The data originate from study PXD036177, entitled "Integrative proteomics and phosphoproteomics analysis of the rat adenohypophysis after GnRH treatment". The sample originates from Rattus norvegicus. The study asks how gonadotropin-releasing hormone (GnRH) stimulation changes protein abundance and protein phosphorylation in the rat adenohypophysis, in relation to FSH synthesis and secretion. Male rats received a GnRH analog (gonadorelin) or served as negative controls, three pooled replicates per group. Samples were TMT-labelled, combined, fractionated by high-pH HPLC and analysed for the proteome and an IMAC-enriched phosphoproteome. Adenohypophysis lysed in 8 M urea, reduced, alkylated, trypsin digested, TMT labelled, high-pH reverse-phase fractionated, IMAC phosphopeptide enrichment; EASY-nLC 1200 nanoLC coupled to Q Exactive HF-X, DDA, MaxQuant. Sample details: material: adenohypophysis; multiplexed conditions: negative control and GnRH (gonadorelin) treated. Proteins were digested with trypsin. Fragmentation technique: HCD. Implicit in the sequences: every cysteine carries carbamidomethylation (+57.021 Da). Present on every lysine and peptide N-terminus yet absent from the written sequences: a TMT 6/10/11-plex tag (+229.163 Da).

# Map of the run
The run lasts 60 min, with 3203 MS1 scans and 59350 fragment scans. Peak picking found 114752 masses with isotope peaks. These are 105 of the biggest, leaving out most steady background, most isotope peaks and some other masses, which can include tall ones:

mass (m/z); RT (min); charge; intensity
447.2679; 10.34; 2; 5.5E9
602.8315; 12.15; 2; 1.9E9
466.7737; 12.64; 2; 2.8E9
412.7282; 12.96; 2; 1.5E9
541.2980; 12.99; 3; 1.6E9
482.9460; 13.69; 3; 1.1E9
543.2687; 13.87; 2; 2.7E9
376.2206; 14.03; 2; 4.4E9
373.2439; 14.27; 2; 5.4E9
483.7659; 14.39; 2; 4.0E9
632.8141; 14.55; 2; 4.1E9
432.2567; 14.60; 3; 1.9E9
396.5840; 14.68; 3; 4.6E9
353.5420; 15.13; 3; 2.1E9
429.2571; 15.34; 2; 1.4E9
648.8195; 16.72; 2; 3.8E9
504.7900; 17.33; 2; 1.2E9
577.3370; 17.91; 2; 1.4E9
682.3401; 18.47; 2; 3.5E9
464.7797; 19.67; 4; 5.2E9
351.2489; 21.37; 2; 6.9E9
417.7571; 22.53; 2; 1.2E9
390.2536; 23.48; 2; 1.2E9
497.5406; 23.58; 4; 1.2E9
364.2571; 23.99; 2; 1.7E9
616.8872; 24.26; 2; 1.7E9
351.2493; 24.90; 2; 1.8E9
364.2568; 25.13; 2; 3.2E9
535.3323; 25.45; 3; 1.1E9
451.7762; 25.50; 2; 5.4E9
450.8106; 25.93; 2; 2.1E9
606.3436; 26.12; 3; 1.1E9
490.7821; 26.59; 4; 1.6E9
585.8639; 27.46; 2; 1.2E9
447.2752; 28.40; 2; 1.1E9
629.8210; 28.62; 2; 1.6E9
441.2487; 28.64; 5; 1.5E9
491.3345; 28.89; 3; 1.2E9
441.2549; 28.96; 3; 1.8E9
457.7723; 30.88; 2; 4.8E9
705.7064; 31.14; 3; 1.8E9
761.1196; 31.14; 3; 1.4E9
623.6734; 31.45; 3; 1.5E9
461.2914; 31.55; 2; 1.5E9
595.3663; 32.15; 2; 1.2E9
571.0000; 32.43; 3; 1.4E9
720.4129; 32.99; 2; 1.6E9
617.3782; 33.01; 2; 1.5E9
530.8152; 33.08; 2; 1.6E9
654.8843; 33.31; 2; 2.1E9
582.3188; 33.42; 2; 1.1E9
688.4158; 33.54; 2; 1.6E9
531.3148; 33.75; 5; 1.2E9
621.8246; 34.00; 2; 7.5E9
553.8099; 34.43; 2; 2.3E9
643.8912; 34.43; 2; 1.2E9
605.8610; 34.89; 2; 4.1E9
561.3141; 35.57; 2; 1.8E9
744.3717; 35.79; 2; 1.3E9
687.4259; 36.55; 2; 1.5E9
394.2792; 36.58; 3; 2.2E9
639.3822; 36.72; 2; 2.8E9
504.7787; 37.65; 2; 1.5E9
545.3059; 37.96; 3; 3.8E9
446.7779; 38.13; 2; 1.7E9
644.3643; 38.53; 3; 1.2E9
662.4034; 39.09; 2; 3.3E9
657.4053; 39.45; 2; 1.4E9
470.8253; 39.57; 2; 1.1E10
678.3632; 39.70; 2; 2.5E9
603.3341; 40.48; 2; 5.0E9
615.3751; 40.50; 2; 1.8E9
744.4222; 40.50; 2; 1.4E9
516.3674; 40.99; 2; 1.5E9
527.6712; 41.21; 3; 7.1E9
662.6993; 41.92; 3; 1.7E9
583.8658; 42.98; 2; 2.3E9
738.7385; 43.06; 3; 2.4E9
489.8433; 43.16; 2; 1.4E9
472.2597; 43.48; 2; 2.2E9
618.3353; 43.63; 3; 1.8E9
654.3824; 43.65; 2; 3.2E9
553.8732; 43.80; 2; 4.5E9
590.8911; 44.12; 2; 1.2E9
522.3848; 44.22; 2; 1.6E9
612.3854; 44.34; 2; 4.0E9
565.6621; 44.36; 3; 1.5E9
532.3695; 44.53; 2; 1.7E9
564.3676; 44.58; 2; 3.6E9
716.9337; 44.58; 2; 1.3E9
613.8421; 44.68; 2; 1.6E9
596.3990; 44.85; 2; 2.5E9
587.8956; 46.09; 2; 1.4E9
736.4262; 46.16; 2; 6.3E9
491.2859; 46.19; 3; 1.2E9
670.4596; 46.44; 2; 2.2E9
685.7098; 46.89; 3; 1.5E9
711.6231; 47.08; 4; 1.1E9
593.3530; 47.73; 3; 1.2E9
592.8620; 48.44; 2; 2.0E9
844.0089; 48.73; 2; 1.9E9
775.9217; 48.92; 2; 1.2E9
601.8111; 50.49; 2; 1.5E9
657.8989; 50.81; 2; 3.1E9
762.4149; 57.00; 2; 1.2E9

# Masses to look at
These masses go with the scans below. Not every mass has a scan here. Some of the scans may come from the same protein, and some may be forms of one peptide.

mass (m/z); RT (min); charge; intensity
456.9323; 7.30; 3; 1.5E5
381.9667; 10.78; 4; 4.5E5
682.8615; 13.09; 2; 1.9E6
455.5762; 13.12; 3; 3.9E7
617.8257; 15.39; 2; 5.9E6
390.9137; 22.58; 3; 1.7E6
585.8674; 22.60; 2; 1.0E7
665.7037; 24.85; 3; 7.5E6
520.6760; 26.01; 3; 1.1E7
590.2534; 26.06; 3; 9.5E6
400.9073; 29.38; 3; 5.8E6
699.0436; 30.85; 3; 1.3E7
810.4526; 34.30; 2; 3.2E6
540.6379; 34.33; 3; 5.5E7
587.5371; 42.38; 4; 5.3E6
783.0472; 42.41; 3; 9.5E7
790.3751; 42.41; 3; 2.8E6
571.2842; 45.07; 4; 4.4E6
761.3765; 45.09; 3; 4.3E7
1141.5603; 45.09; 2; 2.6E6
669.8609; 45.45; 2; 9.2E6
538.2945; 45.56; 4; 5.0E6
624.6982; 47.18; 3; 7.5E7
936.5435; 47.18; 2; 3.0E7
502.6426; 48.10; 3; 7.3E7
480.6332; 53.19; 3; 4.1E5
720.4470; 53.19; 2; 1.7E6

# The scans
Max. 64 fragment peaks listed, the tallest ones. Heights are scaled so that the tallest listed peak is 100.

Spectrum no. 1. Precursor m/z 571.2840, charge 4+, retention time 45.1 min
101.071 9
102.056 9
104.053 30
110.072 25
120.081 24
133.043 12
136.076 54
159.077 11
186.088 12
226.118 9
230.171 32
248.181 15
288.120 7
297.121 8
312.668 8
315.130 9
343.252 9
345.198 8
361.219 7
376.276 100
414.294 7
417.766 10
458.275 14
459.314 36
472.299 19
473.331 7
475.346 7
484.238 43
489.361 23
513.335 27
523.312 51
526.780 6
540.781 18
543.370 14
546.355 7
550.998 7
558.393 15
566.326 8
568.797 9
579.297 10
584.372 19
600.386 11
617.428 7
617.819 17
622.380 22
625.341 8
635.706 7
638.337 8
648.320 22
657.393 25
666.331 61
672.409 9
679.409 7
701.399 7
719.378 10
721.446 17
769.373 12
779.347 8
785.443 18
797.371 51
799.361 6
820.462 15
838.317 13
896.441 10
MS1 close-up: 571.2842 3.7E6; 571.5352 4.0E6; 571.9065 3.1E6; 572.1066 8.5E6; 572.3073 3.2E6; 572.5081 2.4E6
Possible identities: {"DFSSMVSAEEGQYVM[+15.9949]K": "firm"}
Fragment assignments: 101.071 is imm(Q) | 102.056 is imm(E) | 104.053 is imm(M) | 120.081 is imm(F) | 136.076 is imm(Y) | 159.077 is internal SA | 186.088 is internal GQ | 230.171 is cleaved tag | 288.120 is internal SAE | 297.121 is internal EGQ-H2O | 315.130 is internal EGQ | 345.198 is b1 | 376.276 is y1 | 459.314 is y2-CH4SO | 523.312 is y2 | 579.297 is b3 | 622.380 is y3 | 638.337 is a4 | 648.320 is b4-H2O | 666.331 is b4 | 721.446 is y4-CH4SO | 769.373 is a5 | 785.443 is y4 | 797.371 is b5 | 896.441 is b6

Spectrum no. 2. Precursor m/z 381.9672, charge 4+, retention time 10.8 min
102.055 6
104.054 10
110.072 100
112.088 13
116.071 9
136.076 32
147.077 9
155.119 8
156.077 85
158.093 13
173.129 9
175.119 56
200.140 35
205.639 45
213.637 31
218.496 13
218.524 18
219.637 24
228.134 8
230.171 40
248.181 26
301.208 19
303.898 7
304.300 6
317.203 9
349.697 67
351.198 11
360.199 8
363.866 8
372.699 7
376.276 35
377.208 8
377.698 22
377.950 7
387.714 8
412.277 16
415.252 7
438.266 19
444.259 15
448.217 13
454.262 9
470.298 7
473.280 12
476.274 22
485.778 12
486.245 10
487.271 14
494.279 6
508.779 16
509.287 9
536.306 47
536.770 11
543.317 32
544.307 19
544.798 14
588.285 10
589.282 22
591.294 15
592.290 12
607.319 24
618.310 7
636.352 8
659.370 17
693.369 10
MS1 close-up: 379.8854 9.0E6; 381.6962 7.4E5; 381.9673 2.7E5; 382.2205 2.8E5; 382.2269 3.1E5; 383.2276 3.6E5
Possible identities: {"AHAELSREVQR": "firm"}
Fragment assignments: 102.055 is imm(E) | 110.072 is imm(H) | 112.088 is imm(R-NH3) | 158.093 is y1-NH3 | 175.119 is y1 | 219.637 is b2++ | 230.171 is cleaved tag | 301.208 is b1 | 387.714 is y6++ | 438.266 is b2 | 444.259 is y7++ | 508.779 is y8++

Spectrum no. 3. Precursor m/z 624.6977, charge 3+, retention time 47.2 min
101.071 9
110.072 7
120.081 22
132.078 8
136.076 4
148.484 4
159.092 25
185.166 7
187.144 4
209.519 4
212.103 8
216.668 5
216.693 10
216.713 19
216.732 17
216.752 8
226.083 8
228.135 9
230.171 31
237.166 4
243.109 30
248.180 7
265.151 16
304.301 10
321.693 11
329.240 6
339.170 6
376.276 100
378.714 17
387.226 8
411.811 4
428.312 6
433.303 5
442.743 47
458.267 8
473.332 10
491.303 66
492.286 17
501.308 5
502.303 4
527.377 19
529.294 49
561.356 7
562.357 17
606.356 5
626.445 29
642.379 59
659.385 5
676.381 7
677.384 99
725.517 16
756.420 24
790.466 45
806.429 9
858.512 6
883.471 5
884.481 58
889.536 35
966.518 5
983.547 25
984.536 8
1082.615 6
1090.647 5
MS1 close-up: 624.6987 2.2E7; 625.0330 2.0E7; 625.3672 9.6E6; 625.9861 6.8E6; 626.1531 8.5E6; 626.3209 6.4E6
Possible identities: {"NNALNQVVLWDK": "firm"}
Fragment assignments: 101.071 is imm(Q) | 159.092 is imm(W) | 228.135 is internal LN | 230.171 is cleaved tag | 243.109 is internal NQ | 376.276 is y1 | 387.226 is y4-NH3++ | 491.303 is y2 | 529.294 is b3 | 642.379 is b4 | 677.384 is y3 | 756.420 is b5 | 790.466 is y4 | 884.481 is b6 | 889.536 is y5 | 966.518 is b7-NH3 | 983.547 is b7 | 1082.615 is b8

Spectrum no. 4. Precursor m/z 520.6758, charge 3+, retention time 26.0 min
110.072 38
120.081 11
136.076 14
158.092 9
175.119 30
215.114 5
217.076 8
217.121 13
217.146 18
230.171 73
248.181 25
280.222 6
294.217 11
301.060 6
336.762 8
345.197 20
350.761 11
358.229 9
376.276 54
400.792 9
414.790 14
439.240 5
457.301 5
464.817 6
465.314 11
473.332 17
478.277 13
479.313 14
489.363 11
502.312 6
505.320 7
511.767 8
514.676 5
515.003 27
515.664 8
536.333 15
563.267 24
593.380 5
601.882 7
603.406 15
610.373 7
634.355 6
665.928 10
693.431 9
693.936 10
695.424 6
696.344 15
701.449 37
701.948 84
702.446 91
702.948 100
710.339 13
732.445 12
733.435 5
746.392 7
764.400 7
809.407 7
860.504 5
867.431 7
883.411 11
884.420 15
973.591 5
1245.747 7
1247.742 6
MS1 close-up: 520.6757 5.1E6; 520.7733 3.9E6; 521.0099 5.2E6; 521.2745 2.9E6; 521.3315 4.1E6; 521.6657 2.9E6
Possible identities: {"KLQENLK": "firm"}
Fragment assignments: 230.171 is cleaved tag | 294.217 is b1++ | 350.761 is b2++ | 376.276 is y1 | 414.790 is b3++ | 479.313 is b4++ | 489.363 is y2 | 514.676 is parent-H2O+++ | 515.003 is parent-NH3+++ | 536.333 is b5++ | 603.406 is y3 | 732.445 is y4 | 860.504 is y5 | 973.591 is y6

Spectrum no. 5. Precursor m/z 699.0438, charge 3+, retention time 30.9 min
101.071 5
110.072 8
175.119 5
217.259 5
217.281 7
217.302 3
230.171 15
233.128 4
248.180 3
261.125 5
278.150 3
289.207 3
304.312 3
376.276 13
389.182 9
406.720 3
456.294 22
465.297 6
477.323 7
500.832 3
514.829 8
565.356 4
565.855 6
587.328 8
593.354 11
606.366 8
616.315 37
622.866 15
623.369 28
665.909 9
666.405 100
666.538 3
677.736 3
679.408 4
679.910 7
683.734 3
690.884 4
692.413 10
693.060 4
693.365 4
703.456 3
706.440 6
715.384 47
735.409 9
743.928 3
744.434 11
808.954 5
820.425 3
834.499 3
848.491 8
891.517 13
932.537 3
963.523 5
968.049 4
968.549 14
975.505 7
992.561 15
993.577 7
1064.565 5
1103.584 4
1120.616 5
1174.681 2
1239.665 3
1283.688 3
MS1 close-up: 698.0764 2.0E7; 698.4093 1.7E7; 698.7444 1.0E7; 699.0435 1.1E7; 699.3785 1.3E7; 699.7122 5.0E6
Possible identities: {"EAADVPYQTGQLHPAIR": "firm"}
Fragment assignments: 101.071 is imm(Q) | 110.072 is imm(H) | 175.119 is y1 | 230.171 is cleaved tag | 389.182 is internal PYQ | 456.294 is y4 | 593.354 is y5 | 616.315 is b4 | 690.884 is y12++ | 693.365 is parent-NH3+++ | 706.440 is y6 | 715.384 is b5 | 820.425 is b13++ | 834.499 is y7 | 891.517 is y8 | 975.505 is b7 | 992.561 is y9 | 1103.584 is y10-NH3 | 1120.616 is y10 | 1283.688 is y11

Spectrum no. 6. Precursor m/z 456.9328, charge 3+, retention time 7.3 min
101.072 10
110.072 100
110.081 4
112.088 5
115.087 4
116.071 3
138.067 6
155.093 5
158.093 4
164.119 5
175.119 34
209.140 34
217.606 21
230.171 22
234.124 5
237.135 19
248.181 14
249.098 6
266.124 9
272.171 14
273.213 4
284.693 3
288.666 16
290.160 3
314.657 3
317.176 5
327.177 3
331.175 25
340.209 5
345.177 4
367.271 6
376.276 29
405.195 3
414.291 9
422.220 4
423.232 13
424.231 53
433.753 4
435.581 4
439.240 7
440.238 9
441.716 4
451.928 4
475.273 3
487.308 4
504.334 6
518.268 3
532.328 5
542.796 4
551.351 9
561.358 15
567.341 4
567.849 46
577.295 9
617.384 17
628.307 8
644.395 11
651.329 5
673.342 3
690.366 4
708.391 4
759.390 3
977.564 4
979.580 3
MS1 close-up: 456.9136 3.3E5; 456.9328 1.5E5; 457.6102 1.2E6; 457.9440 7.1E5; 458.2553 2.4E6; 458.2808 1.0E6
Possible identities: {"IAHQLHQHR": "firm"}
Fragment assignments: 101.072 is imm(Q) | 110.072 is imm(H) | 112.088 is imm(R-NH3) | 158.093 is y1-NH3 | 175.119 is y1 | 230.171 is cleaved tag | 340.209 is b4++ | 414.291 is b2 | 440.238 is y3 | 551.351 is b3 | 577.295 is y4

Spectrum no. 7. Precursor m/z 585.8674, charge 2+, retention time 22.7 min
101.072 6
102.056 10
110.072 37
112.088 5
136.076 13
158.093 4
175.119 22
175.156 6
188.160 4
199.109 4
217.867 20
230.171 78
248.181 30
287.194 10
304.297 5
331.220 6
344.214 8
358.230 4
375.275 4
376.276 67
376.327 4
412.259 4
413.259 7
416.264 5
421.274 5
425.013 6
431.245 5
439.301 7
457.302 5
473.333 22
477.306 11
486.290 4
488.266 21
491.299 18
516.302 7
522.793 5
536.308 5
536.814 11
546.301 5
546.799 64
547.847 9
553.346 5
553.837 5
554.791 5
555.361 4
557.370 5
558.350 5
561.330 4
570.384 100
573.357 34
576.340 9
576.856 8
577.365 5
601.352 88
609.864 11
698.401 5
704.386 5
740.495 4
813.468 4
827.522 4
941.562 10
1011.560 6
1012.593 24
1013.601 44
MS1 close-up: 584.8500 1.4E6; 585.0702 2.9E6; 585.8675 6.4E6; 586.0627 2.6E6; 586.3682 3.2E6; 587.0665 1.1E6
Possible identities: {"GGSGLPPK": "firm"}
Fragment assignments: 230.171 is cleaved tag | 287.194 is b1 | 344.214 is b2 | 376.276 is y1 | 431.245 is b3 | 473.333 is y2 | 488.266 is b4 | 570.384 is y3 | 573.357 is a5 | 576.856 is parent-H2O++ | 601.352 is b5 | 698.401 is b6 | 740.495 is y5 | 827.522 is y6

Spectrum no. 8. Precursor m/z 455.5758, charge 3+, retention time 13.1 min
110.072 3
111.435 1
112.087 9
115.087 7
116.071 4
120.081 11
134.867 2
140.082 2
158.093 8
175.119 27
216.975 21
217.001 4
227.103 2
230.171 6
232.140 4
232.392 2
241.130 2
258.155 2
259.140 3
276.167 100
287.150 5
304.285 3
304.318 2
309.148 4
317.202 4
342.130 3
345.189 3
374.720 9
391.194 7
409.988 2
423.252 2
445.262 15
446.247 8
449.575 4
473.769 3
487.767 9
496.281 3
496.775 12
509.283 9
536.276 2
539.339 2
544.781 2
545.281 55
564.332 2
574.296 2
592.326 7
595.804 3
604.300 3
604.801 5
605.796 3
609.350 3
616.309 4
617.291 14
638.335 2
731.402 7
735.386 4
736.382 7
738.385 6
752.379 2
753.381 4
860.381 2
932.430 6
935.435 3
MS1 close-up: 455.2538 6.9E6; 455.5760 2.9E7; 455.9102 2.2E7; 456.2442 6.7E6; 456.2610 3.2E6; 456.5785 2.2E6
Possible identities: {"SQFRPEN[+0.9840]TR": "firm"}
Fragment assignments: 112.087 is imm(R-NH3) | 120.081 is imm(F) | 158.093 is y1-NH3 | 175.119 is y1 | 227.103 is internal PE | 230.171 is cleaved tag | 258.155 is y2-H2O | 259.140 is y2-NH3 | 276.167 is y2 | 309.148 is y5++ | 317.202 is b1 | 342.130 is internal PEN[+0.9840] | 374.720 is b4++ | 391.194 is y3 | 445.262 is b2 | 449.575 is parent-H2O+++ | 487.767 is b6++ | 536.276 is b7-H2O++ | 545.281 is b7++ | 564.332 is a3 | 592.326 is b3 | 595.804 is b8++ | 617.291 is y5 | 731.402 is b4-NH3

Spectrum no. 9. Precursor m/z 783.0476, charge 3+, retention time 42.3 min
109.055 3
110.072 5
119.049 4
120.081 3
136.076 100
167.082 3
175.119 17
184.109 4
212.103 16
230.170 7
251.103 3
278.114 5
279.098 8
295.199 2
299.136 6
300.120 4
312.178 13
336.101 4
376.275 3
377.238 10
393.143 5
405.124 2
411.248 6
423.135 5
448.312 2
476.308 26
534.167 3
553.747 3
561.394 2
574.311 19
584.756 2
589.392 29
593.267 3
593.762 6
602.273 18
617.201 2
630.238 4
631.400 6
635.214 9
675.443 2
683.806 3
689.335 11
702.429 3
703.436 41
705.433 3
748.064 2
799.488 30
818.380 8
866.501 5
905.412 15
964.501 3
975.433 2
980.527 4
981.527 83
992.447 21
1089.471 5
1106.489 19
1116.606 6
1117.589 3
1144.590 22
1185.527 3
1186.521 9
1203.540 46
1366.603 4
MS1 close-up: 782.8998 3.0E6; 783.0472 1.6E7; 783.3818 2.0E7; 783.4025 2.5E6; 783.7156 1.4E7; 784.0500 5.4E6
Possible identities: {"FVINYDYPNSSEDYVHR": "firm"}
Fragment assignments: 110.072 is imm(H) | 120.081 is imm(F) | 136.076 is imm(Y) | 175.119 is y1 | 184.109 is internal PN-CO | 212.103 is internal PN | 230.170 is cleaved tag | 251.103 is internal YD-CO | 278.114 is internal NY | 279.098 is internal YD | 299.136 is internal PNS | 312.178 is y2 | 377.238 is b1 | 393.143 is internal NYD | 411.248 is y3 | 448.312 is a2 | 476.308 is b2 | 553.747 is y9++ | 561.394 is a3 | 574.311 is y4 | 589.392 is b3 | 593.267 is y10-H2O++ | 593.762 is y10-NH3++ | 602.273 is y10++ | 630.238 is internal PNSSED | 675.443 is a4 | 683.806 is y11++ | 689.335 is y5 | 703.436 is b4 | 818.380 is y6 | 866.501 is b5 | 905.412 is y7 | 964.501 is b6-NH3 | 981.527 is b6 | 992.447 is y8 | 1089.471 is y9-NH3 | 1106.489 is y9 | 1144.590 is b7 | 1185.527 is y10-H2O | 1186.521 is y10-NH3 | 1203.540 is y10 | 1366.603 is y11

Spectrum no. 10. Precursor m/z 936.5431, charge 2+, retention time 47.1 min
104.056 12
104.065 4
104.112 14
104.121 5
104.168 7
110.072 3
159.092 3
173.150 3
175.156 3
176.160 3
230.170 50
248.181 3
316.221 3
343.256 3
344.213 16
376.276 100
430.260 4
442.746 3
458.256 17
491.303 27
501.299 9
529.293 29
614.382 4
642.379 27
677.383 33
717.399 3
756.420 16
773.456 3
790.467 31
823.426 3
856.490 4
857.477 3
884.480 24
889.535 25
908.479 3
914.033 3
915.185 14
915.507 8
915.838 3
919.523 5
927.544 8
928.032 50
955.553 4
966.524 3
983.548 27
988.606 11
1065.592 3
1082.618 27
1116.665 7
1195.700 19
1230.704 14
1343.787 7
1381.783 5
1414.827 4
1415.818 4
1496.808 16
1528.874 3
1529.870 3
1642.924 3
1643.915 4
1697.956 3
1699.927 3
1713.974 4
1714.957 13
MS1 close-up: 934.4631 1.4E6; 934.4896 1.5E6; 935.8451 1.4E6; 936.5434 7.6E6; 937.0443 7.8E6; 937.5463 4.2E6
Same neutral mass as scan 3, in a different charge state and at about the same time. The peaks in common include scan 3's b6, b7, b8, y1, y2, y3, y4 and y5.
Possible identities: {"NNALNQVVLWDK": "firm"}
Fragment assignments: 159.092 is imm(W) | 230.170 is cleaved tag | 316.221 is a1 | 344.213 is b1 | 376.276 is y1 | 430.260 is a2 | 458.256 is b2 | 491.303 is y2 | 501.299 is a3 | 529.293 is b3 | 614.382 is a4 | 642.379 is b4 | 677.383 is y3 | 756.420 is b5 | 790.467 is y4 | 856.490 is a6 | 884.480 is b6 | 889.535 is y5 | 927.544 is parent-H2O++ | 928.032 is parent-NH3++ | 955.553 is a7 | 966.524 is b7-NH3 | 983.548 is b7 | 988.606 is y6 | 1065.592 is b8-NH3 | 1082.618 is b8 | 1116.665 is y7 | 1195.700 is b9 | 1230.704 is y8 | 1343.787 is y9 | 1381.783 is b10 | 1414.827 is y10 | 1415.818 is y10 iso1 | 1496.808 is b11 | 1528.874 is y11 | 1529.870 is y11 iso1

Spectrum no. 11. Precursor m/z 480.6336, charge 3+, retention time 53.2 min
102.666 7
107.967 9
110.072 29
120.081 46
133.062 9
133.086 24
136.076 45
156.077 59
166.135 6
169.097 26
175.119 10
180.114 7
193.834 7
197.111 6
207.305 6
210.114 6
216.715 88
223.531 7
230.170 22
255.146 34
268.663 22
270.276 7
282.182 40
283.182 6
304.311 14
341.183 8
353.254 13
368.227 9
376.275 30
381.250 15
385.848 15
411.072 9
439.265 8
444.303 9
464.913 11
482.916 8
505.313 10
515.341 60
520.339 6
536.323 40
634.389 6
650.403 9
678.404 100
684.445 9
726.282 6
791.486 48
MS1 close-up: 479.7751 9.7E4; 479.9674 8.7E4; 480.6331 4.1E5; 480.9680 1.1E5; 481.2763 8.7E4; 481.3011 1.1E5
Possible identities: {"TLAYLLPAIVH": "firm"}
Fragment assignments: 110.072 is imm(H) | 136.076 is imm(Y) | 156.077 is y1 | 169.097 is internal PA | 230.170 is cleaved tag | 255.146 is y2 | 268.663 is y5++ | 282.182 is internal LPA | 368.227 is y3 | 381.250 is internal PAIV | 439.265 is y4 | 444.303 is b2 | 515.341 is b3 | 536.323 is y5 | 678.404 is b4 | 791.486 is b5

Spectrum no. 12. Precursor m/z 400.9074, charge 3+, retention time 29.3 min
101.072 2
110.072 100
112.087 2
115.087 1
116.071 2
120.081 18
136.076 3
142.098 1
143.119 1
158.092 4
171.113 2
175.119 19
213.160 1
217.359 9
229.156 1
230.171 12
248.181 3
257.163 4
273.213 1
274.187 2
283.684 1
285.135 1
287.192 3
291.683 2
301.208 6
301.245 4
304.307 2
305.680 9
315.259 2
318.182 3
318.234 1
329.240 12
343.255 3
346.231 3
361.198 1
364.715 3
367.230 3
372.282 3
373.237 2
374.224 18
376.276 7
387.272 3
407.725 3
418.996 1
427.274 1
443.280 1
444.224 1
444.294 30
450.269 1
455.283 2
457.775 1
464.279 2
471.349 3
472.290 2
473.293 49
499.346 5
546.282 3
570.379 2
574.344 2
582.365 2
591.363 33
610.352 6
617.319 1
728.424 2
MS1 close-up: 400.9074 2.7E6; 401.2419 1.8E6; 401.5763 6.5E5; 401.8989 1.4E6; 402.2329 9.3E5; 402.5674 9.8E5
Possible identities: {"GSVHFGLVR": "firm"}
Fragment assignments: 110.072 is imm(H) | 112.087 is imm(R-NH3) | 120.081 is imm(F) | 143.119 is internal GL-CO | 158.092 is y1-NH3 | 171.113 is internal GL | 175.119 is y1 | 213.160 is internal LV | 230.171 is cleaved tag | 257.163 is y2-NH3 | 274.187 is y2 | 285.135 is internal HF | 287.192 is b1 | 305.680 is b4++ | 318.182 is internal FGL | 346.231 is a2 | 364.715 is y6++ | 374.224 is b2 | 387.272 is y3 | 407.725 is b6++ | 444.294 is y4 | 455.283 is b3-H2O | 473.293 is b3 | 591.363 is y5 | 610.352 is b4 | 728.424 is y6

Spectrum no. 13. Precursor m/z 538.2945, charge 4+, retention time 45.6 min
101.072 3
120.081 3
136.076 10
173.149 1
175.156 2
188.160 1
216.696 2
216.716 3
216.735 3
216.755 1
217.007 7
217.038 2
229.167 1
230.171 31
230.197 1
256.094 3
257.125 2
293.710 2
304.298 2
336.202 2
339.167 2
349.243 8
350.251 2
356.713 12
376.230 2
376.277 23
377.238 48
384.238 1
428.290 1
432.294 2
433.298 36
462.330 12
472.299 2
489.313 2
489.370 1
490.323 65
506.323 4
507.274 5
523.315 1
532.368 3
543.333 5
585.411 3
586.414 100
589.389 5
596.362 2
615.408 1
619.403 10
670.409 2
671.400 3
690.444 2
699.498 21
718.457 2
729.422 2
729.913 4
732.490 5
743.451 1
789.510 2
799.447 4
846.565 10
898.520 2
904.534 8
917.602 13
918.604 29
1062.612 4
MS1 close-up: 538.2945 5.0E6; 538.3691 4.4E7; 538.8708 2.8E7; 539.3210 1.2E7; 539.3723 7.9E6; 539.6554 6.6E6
Possible identities: {"ELAQQVQQVADDYGK": "firm"}
Fragment assignments: 101.072 is imm(Q) | 136.076 is imm(Y) | 230.171 is cleaved tag | 376.277 is y1 | 433.298 is y2 | 472.299 is b2 | 543.333 is b3 | 596.362 is y3 | 671.400 is b4 | 799.447 is b5 | 898.520 is b6

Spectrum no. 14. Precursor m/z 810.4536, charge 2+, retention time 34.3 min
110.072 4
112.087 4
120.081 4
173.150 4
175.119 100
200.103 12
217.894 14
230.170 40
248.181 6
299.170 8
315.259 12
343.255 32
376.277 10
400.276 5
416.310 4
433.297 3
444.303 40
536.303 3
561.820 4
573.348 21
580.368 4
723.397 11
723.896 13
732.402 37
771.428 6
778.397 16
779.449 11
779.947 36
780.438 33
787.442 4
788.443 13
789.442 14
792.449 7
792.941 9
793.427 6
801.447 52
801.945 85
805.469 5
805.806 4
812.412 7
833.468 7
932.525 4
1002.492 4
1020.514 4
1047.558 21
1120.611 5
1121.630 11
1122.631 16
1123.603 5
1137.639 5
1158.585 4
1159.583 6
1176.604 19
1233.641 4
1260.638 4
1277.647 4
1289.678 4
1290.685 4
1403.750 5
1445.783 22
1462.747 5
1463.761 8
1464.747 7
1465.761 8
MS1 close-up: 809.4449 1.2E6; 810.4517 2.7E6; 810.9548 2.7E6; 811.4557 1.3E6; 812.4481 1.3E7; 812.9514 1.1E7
Possible identities: {"LTPYEVDELRR": "firm"}
Fragment assignments: 112.087 is imm(R-NH3) | 175.119 is y1 | 230.170 is cleaved tag | 315.259 is a1 | 343.255 is b1 | 416.310 is a2 | 444.303 is b2 | 573.348 is y4 | 723.397 is b10++ | 723.896 is b10++ iso1 | 787.442 is y6 | 801.447 is parent-H2O++ | 801.945 is parent-NH3++ | 805.469 is a5 | 833.468 is b5 | 932.525 is b6 | 1047.558 is b7 | 1158.585 is b8-H2O | 1159.583 is y9-NH3 | 1176.604 is b8 | 1260.638 is y10-NH3 | 1277.647 is y10 | 1289.678 is b9 | 1290.685 is b9 iso1 | 1445.783 is b10

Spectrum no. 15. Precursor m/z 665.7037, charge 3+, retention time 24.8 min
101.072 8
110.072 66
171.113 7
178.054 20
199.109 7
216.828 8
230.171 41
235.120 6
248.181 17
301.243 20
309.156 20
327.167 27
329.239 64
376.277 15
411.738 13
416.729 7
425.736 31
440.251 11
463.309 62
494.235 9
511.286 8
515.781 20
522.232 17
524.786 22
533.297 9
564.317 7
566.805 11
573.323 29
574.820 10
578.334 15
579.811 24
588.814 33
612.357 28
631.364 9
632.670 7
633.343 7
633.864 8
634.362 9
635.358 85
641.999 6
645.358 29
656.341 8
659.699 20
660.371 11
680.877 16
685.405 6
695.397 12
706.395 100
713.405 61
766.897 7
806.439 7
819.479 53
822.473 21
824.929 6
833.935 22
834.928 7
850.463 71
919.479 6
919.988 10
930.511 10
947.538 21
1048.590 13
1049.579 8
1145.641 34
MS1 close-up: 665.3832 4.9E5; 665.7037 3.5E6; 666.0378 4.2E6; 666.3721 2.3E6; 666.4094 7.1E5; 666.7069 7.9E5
Possible identities: {"VPGETHPTQLAGDSK": "firm"}
Fragment assignments: 101.072 is imm(Q) | 110.072 is imm(H) | 171.113 is internal PT-CO | 199.109 is internal PT | 230.171 is cleaved tag | 235.120 is internal HP | 301.243 is a1 | 309.156 is internal PTQ-H2O | 327.167 is internal PTQ | 329.239 is b1 | 376.277 is y1 | 416.729 is b6-H2O++ | 425.736 is b6++ | 440.251 is internal PTQL | 463.309 is y2 | 511.286 is internal PTQLA | 515.781 is b8-H2O++ | 522.232 is internal PGETH | 524.786 is b8++ | 564.317 is y9-H2O++ | 573.323 is y9++ | 578.334 is y3 | 579.811 is b9-H2O++ | 588.814 is b9++ | 612.357 is b4 | 633.343 is y10-NH3++ | 635.358 is y4 | 645.358 is b10++ | 659.699 is parent-H2O+++ | 680.877 is b11++ | 685.405 is a5 | 695.397 is b5-H2O | 706.395 is y5 | 713.405 is b5 | 766.897 is b13++ | 819.479 is y6 | 822.473 is a6 | 824.929 is y14-H2O++ | 833.935 is y14++ | 850.463 is b6 | 930.511 is y7-NH3 | 947.538 is y7 | 1048.590 is y8 | 1145.641 is y9

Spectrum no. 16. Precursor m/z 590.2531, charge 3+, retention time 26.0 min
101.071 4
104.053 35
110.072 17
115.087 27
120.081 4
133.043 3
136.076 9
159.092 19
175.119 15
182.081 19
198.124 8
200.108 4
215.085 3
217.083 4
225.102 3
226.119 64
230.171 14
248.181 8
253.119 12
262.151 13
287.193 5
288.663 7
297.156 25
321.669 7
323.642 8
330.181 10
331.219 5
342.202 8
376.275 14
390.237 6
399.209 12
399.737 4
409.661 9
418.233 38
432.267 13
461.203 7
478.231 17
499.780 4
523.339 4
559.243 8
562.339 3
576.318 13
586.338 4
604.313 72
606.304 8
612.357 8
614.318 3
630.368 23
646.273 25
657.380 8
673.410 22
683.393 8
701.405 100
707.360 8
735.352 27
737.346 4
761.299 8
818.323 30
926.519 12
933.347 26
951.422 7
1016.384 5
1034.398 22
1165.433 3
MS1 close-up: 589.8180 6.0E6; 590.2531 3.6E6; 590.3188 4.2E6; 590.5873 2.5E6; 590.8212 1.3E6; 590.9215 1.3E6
Possible identities: {"GMWMTDGDSCHSR": "firm"}
Fragment assignments: 104.053 is imm(M) | 110.072 is imm(H) | 133.043 is imm(C(cam)) | 159.092 is imm(W) | 175.119 is y1 | 200.108 is y3++ | 217.083 is internal TD | 230.171 is cleaved tag | 262.151 is y2 | 287.193 is b1 | 323.642 is y5++ | 390.237 is a2 | 399.209 is y3 | 409.661 is y7++ | 418.233 is b2 | 559.243 is y4 | 576.318 is a3 | 604.313 is b3 | 646.273 is y5 | 707.360 is a4 | 735.352 is b4 | 761.299 is y6 | 818.323 is y7 | 933.347 is y8 | 951.422 is b6 | 1016.384 is y9-H2O | 1034.398 is y9 | 1165.433 is y10

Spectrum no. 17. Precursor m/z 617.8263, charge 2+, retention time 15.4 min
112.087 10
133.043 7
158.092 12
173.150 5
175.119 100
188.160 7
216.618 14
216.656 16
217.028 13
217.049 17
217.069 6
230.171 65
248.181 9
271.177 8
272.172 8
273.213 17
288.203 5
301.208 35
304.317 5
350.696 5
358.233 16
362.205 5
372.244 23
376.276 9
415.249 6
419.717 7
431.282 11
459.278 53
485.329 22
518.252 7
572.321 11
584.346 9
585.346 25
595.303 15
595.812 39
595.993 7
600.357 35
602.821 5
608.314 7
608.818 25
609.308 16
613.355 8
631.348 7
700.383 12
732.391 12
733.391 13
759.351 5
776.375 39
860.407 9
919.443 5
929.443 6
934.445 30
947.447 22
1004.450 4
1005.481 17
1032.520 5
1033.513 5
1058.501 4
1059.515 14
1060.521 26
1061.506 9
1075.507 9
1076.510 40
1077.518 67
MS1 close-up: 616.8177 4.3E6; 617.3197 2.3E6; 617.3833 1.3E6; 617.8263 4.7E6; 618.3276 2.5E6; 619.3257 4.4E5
Possible identities: {"AGTPGSCSLR": "firm"}
Fragment assignments: 112.087 is imm(R-NH3) | 133.043 is imm(C(cam)) | 158.092 is y1-NH3 | 175.119 is y1 | 230.171 is cleaved tag | 271.177 is y2-NH3 | 273.213 is a1 | 288.203 is y2 | 301.208 is b1 | 358.233 is b2 | 431.282 is a3 | 459.278 is b3 | 608.818 is parent-H2O++ | 609.308 is parent-NH3++ | 613.355 is b5 | 700.383 is b6 | 759.351 is y7-NH3 | 776.375 is y7 | 860.407 is b7 | 929.443 is b8-H2O | 934.445 is y9 | 947.447 is b8 | 1060.521 is b9

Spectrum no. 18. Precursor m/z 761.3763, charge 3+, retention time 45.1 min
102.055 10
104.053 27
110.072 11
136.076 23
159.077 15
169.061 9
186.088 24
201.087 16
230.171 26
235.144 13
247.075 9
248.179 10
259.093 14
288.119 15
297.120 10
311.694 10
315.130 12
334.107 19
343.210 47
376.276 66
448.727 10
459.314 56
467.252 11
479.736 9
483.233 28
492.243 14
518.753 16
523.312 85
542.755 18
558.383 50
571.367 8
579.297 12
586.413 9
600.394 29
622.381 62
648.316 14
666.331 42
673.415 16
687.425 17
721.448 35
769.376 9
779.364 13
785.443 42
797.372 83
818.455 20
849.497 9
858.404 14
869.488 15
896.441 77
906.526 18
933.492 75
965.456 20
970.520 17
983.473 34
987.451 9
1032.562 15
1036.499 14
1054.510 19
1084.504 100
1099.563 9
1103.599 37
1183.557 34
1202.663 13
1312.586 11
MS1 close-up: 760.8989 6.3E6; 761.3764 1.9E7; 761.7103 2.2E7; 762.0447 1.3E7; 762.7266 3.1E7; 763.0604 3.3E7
Same neutral mass as scan 1, at another charge and at about the same time. Shared peaks include scan 1's b3, b4, b5, b6, y1, y2, y3 and y4.
Possible identities: {"DFSSMVSAEEGQYVM[+15.9949]K": "firm"}
Fragment assignments: 102.055 is imm(E) | 104.053 is imm(M) | 136.076 is imm(Y) | 159.077 is internal SA | 186.088 is internal GQ | 201.087 is internal AE | 230.171 is cleaved tag | 259.093 is internal EE | 288.119 is internal SAE | 297.120 is internal EGQ-H2O | 311.694 is y3++ | 315.130 is internal EGQ | 376.276 is y1 | 459.314 is y2-CH4SO | 523.312 is y2 | 558.383 is y3-CH4SO | 579.297 is b3 | 622.381 is y3 | 648.316 is b4-H2O | 666.331 is b4 | 721.448 is y4-CH4SO | 769.376 is a5 | 779.364 is b5-H2O | 785.443 is y4 | 797.372 is b5 | 896.441 is b6 | 906.526 is y6-CH4SO | 965.456 is b7-H2O | 970.520 is y6 | 983.473 is b7 | 1036.499 is b8-H2O | 1054.510 is b8 | 1099.563 is y7 | 1183.557 is b9 | 1312.586 is b10

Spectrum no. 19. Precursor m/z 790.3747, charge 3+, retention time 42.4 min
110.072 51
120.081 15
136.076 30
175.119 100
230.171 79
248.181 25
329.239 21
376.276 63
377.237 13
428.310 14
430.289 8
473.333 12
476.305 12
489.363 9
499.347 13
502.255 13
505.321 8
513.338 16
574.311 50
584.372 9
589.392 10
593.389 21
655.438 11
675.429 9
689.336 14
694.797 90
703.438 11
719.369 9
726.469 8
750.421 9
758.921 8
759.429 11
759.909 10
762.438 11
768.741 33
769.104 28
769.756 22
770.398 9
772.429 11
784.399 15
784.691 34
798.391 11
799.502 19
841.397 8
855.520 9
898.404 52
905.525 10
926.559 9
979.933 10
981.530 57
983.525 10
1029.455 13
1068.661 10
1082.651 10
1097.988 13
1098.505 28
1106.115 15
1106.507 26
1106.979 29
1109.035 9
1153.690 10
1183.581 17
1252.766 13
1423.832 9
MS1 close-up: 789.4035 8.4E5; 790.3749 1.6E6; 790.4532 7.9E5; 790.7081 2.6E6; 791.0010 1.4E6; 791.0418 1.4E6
Possible identities: unidentified

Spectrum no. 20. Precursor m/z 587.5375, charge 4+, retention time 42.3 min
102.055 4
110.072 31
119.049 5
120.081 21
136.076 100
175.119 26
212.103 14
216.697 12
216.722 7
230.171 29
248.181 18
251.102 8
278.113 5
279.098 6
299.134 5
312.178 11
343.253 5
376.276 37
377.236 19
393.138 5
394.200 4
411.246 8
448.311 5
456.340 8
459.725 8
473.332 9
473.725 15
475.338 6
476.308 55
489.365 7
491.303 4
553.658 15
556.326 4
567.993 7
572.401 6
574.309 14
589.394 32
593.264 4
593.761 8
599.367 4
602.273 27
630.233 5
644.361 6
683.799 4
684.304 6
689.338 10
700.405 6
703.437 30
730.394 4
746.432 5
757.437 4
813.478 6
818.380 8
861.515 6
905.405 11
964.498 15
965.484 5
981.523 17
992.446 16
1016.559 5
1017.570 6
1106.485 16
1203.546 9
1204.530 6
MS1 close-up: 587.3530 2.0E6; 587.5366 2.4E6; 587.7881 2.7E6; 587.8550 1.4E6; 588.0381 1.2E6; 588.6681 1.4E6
The same neutral mass as scan 9, in a different charge state and at about the same time. The peaks in common include that scan's y5, y6, y7, y8, y9, y10, y10++ and y11++.
Possible identities: {"FVINYDYPNSSEDYVHR": "firm"}
Fragment assignments: 102.055 is imm(E) | 110.072 is imm(H) | 120.081 is imm(F) | 136.076 is imm(Y) | 175.119 is y1 | 212.103 is internal PN | 230.171 is cleaved tag | 251.102 is internal YD-CO | 278.113 is internal NY | 279.098 is internal YD | 299.134 is internal PNS | 312.178 is y2 | 377.236 is b1 | 393.138 is internal NYD | 411.246 is y3 | 448.311 is a2 | 476.308 is b2 | 574.309 is y4 | 589.394 is b3 | 593.264 is y10-H2O++ | 593.761 is y10-NH3++ | 602.273 is y10++ | 630.233 is internal PNSSED | 683.799 is y11++ | 684.304 is y11++ iso1 | 689.338 is y5 | 703.437 is b4 | 818.380 is y6 | 905.405 is y7 | 964.498 is b6-NH3 | 981.523 is b6 | 992.446 is y8 | 1106.485 is y9 | 1203.546 is y10

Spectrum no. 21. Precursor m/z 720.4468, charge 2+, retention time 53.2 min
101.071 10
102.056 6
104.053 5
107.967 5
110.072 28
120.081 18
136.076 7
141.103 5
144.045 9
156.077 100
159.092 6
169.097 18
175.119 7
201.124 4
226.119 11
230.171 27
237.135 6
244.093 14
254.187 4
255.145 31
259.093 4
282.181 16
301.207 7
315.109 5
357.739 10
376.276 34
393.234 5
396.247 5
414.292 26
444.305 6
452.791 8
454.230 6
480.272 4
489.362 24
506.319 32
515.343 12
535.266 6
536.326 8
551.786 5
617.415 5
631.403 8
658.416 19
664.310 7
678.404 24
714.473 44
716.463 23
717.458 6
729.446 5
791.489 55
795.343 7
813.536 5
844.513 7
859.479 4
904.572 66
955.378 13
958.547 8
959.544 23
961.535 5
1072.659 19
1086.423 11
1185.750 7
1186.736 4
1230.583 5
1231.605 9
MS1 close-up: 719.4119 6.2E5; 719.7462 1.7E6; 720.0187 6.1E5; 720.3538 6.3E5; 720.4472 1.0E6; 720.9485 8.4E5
The same neutral mass as scan 11, at another charge and at about the same time. Recurring here: scan 11's b2, b3, b4, b5, y1, y2 and y5.
Possible identities: {"TLAYLLPAIVH": "firm"}
Fragment assignments: 110.072 is imm(H) | 136.076 is imm(Y) | 156.077 is y1 | 230.171 is cleaved tag | 237.135 is y2-H2O | 255.145 is y2 | 282.181 is internal LPA | 444.305 is b2 | 515.343 is b3 | 536.326 is y5 | 678.404 is b4 | 791.489 is b5 | 904.572 is b6 | 1072.659 is b8 | 1185.750 is b9

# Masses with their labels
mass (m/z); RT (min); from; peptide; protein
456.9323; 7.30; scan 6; IAHQLHQHR; Susd2
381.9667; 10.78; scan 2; AHAELSREVQR; Baiap3
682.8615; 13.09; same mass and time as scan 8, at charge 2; SQFRPEN[+0.9840]TR; Serpini1
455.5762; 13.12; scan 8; SQFRPEN[+0.9840]TR; Serpini1
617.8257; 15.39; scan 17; AGTPGSCSLR; Susd2
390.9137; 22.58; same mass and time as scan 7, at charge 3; GGSGLPPK; Ddx17
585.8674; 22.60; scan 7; GGSGLPPK; Ddx17
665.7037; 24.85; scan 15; VPGETHPTQLAGDSK; Baiap3
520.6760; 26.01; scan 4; KLQENLK; Ube2o
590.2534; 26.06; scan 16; GMWMTDGDSCHSR; Baiap3
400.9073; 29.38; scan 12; GSVHFGLVR; Ube2o
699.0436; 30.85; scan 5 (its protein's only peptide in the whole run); EAADVPYQTGQLHPAIR; Ptprm (rests on one peptide)
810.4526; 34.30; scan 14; LTPYEVDELRR; Ddx17
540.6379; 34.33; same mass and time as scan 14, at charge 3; LTPYEVDELRR; Ddx17
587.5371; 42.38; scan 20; FVINYDYPNSSEDYVHR; Ddx17
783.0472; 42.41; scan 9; FVINYDYPNSSEDYVHR; Ddx17
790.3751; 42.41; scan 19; unlabelled; -
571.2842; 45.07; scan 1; DFSSMVSAEEGQYVM[+15.9949]K; Serpini1
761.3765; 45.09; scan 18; DFSSMVSAEEGQYVM[+15.9949]K; Serpini1
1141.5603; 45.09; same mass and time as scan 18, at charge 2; DFSSMVSAEEGQYVM[+15.9949]K; Serpini1
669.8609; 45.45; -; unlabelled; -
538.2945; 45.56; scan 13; ELAQQVQQVADDYGK; Ddx17
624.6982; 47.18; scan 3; NNALNQVVLWDK; Signal peptidase complex subunit 3 (A6JPH3)
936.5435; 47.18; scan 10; NNALNQVVLWDK; Signal peptidase complex subunit 3 (A6JPH3)
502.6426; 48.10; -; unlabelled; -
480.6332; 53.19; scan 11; TLAYLLPAIVH; Ddx17
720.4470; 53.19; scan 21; TLAYLLPAIVH; Ddx17

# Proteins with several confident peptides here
- Scans 1, 8 and 18: 2 peptides of Neuroserpin (Serpini1, Q9JLD2). These scans cover residues 92-107 and 192-200 of its 410 residues.
- Scans 2, 15 and 16: 3 peptides of BAI1-associated protein 3 (Baiap3, A0ABK0LCH6). These scans cover residues 1219-1231, 1320-1334 and 1347-1357 of its 1405 residues.
- Scans 4 and 12: 2 peptides of (E3-independent) E2 ubiquitin-conjugating enzyme (Ube2o, A0A8I6A0W6). These scans cover residues 70-78 and 859-865 of its 1291 residues.
- Scans 6 and 17: 2 peptides of Sushi domain containing 2 (Susd2, A0A0G2K0Q8). These scans cover residues 23-32 and 709-717 of its 825 residues.
- Scans 7, 9, 11, 13, 14, 20 and 21: 5 peptides of RNA helicase (Ddx17, A6HSS3). These scans cover residues 22-29, 65-75, 143-153, 176-190 and 410-426 of its 652 residues.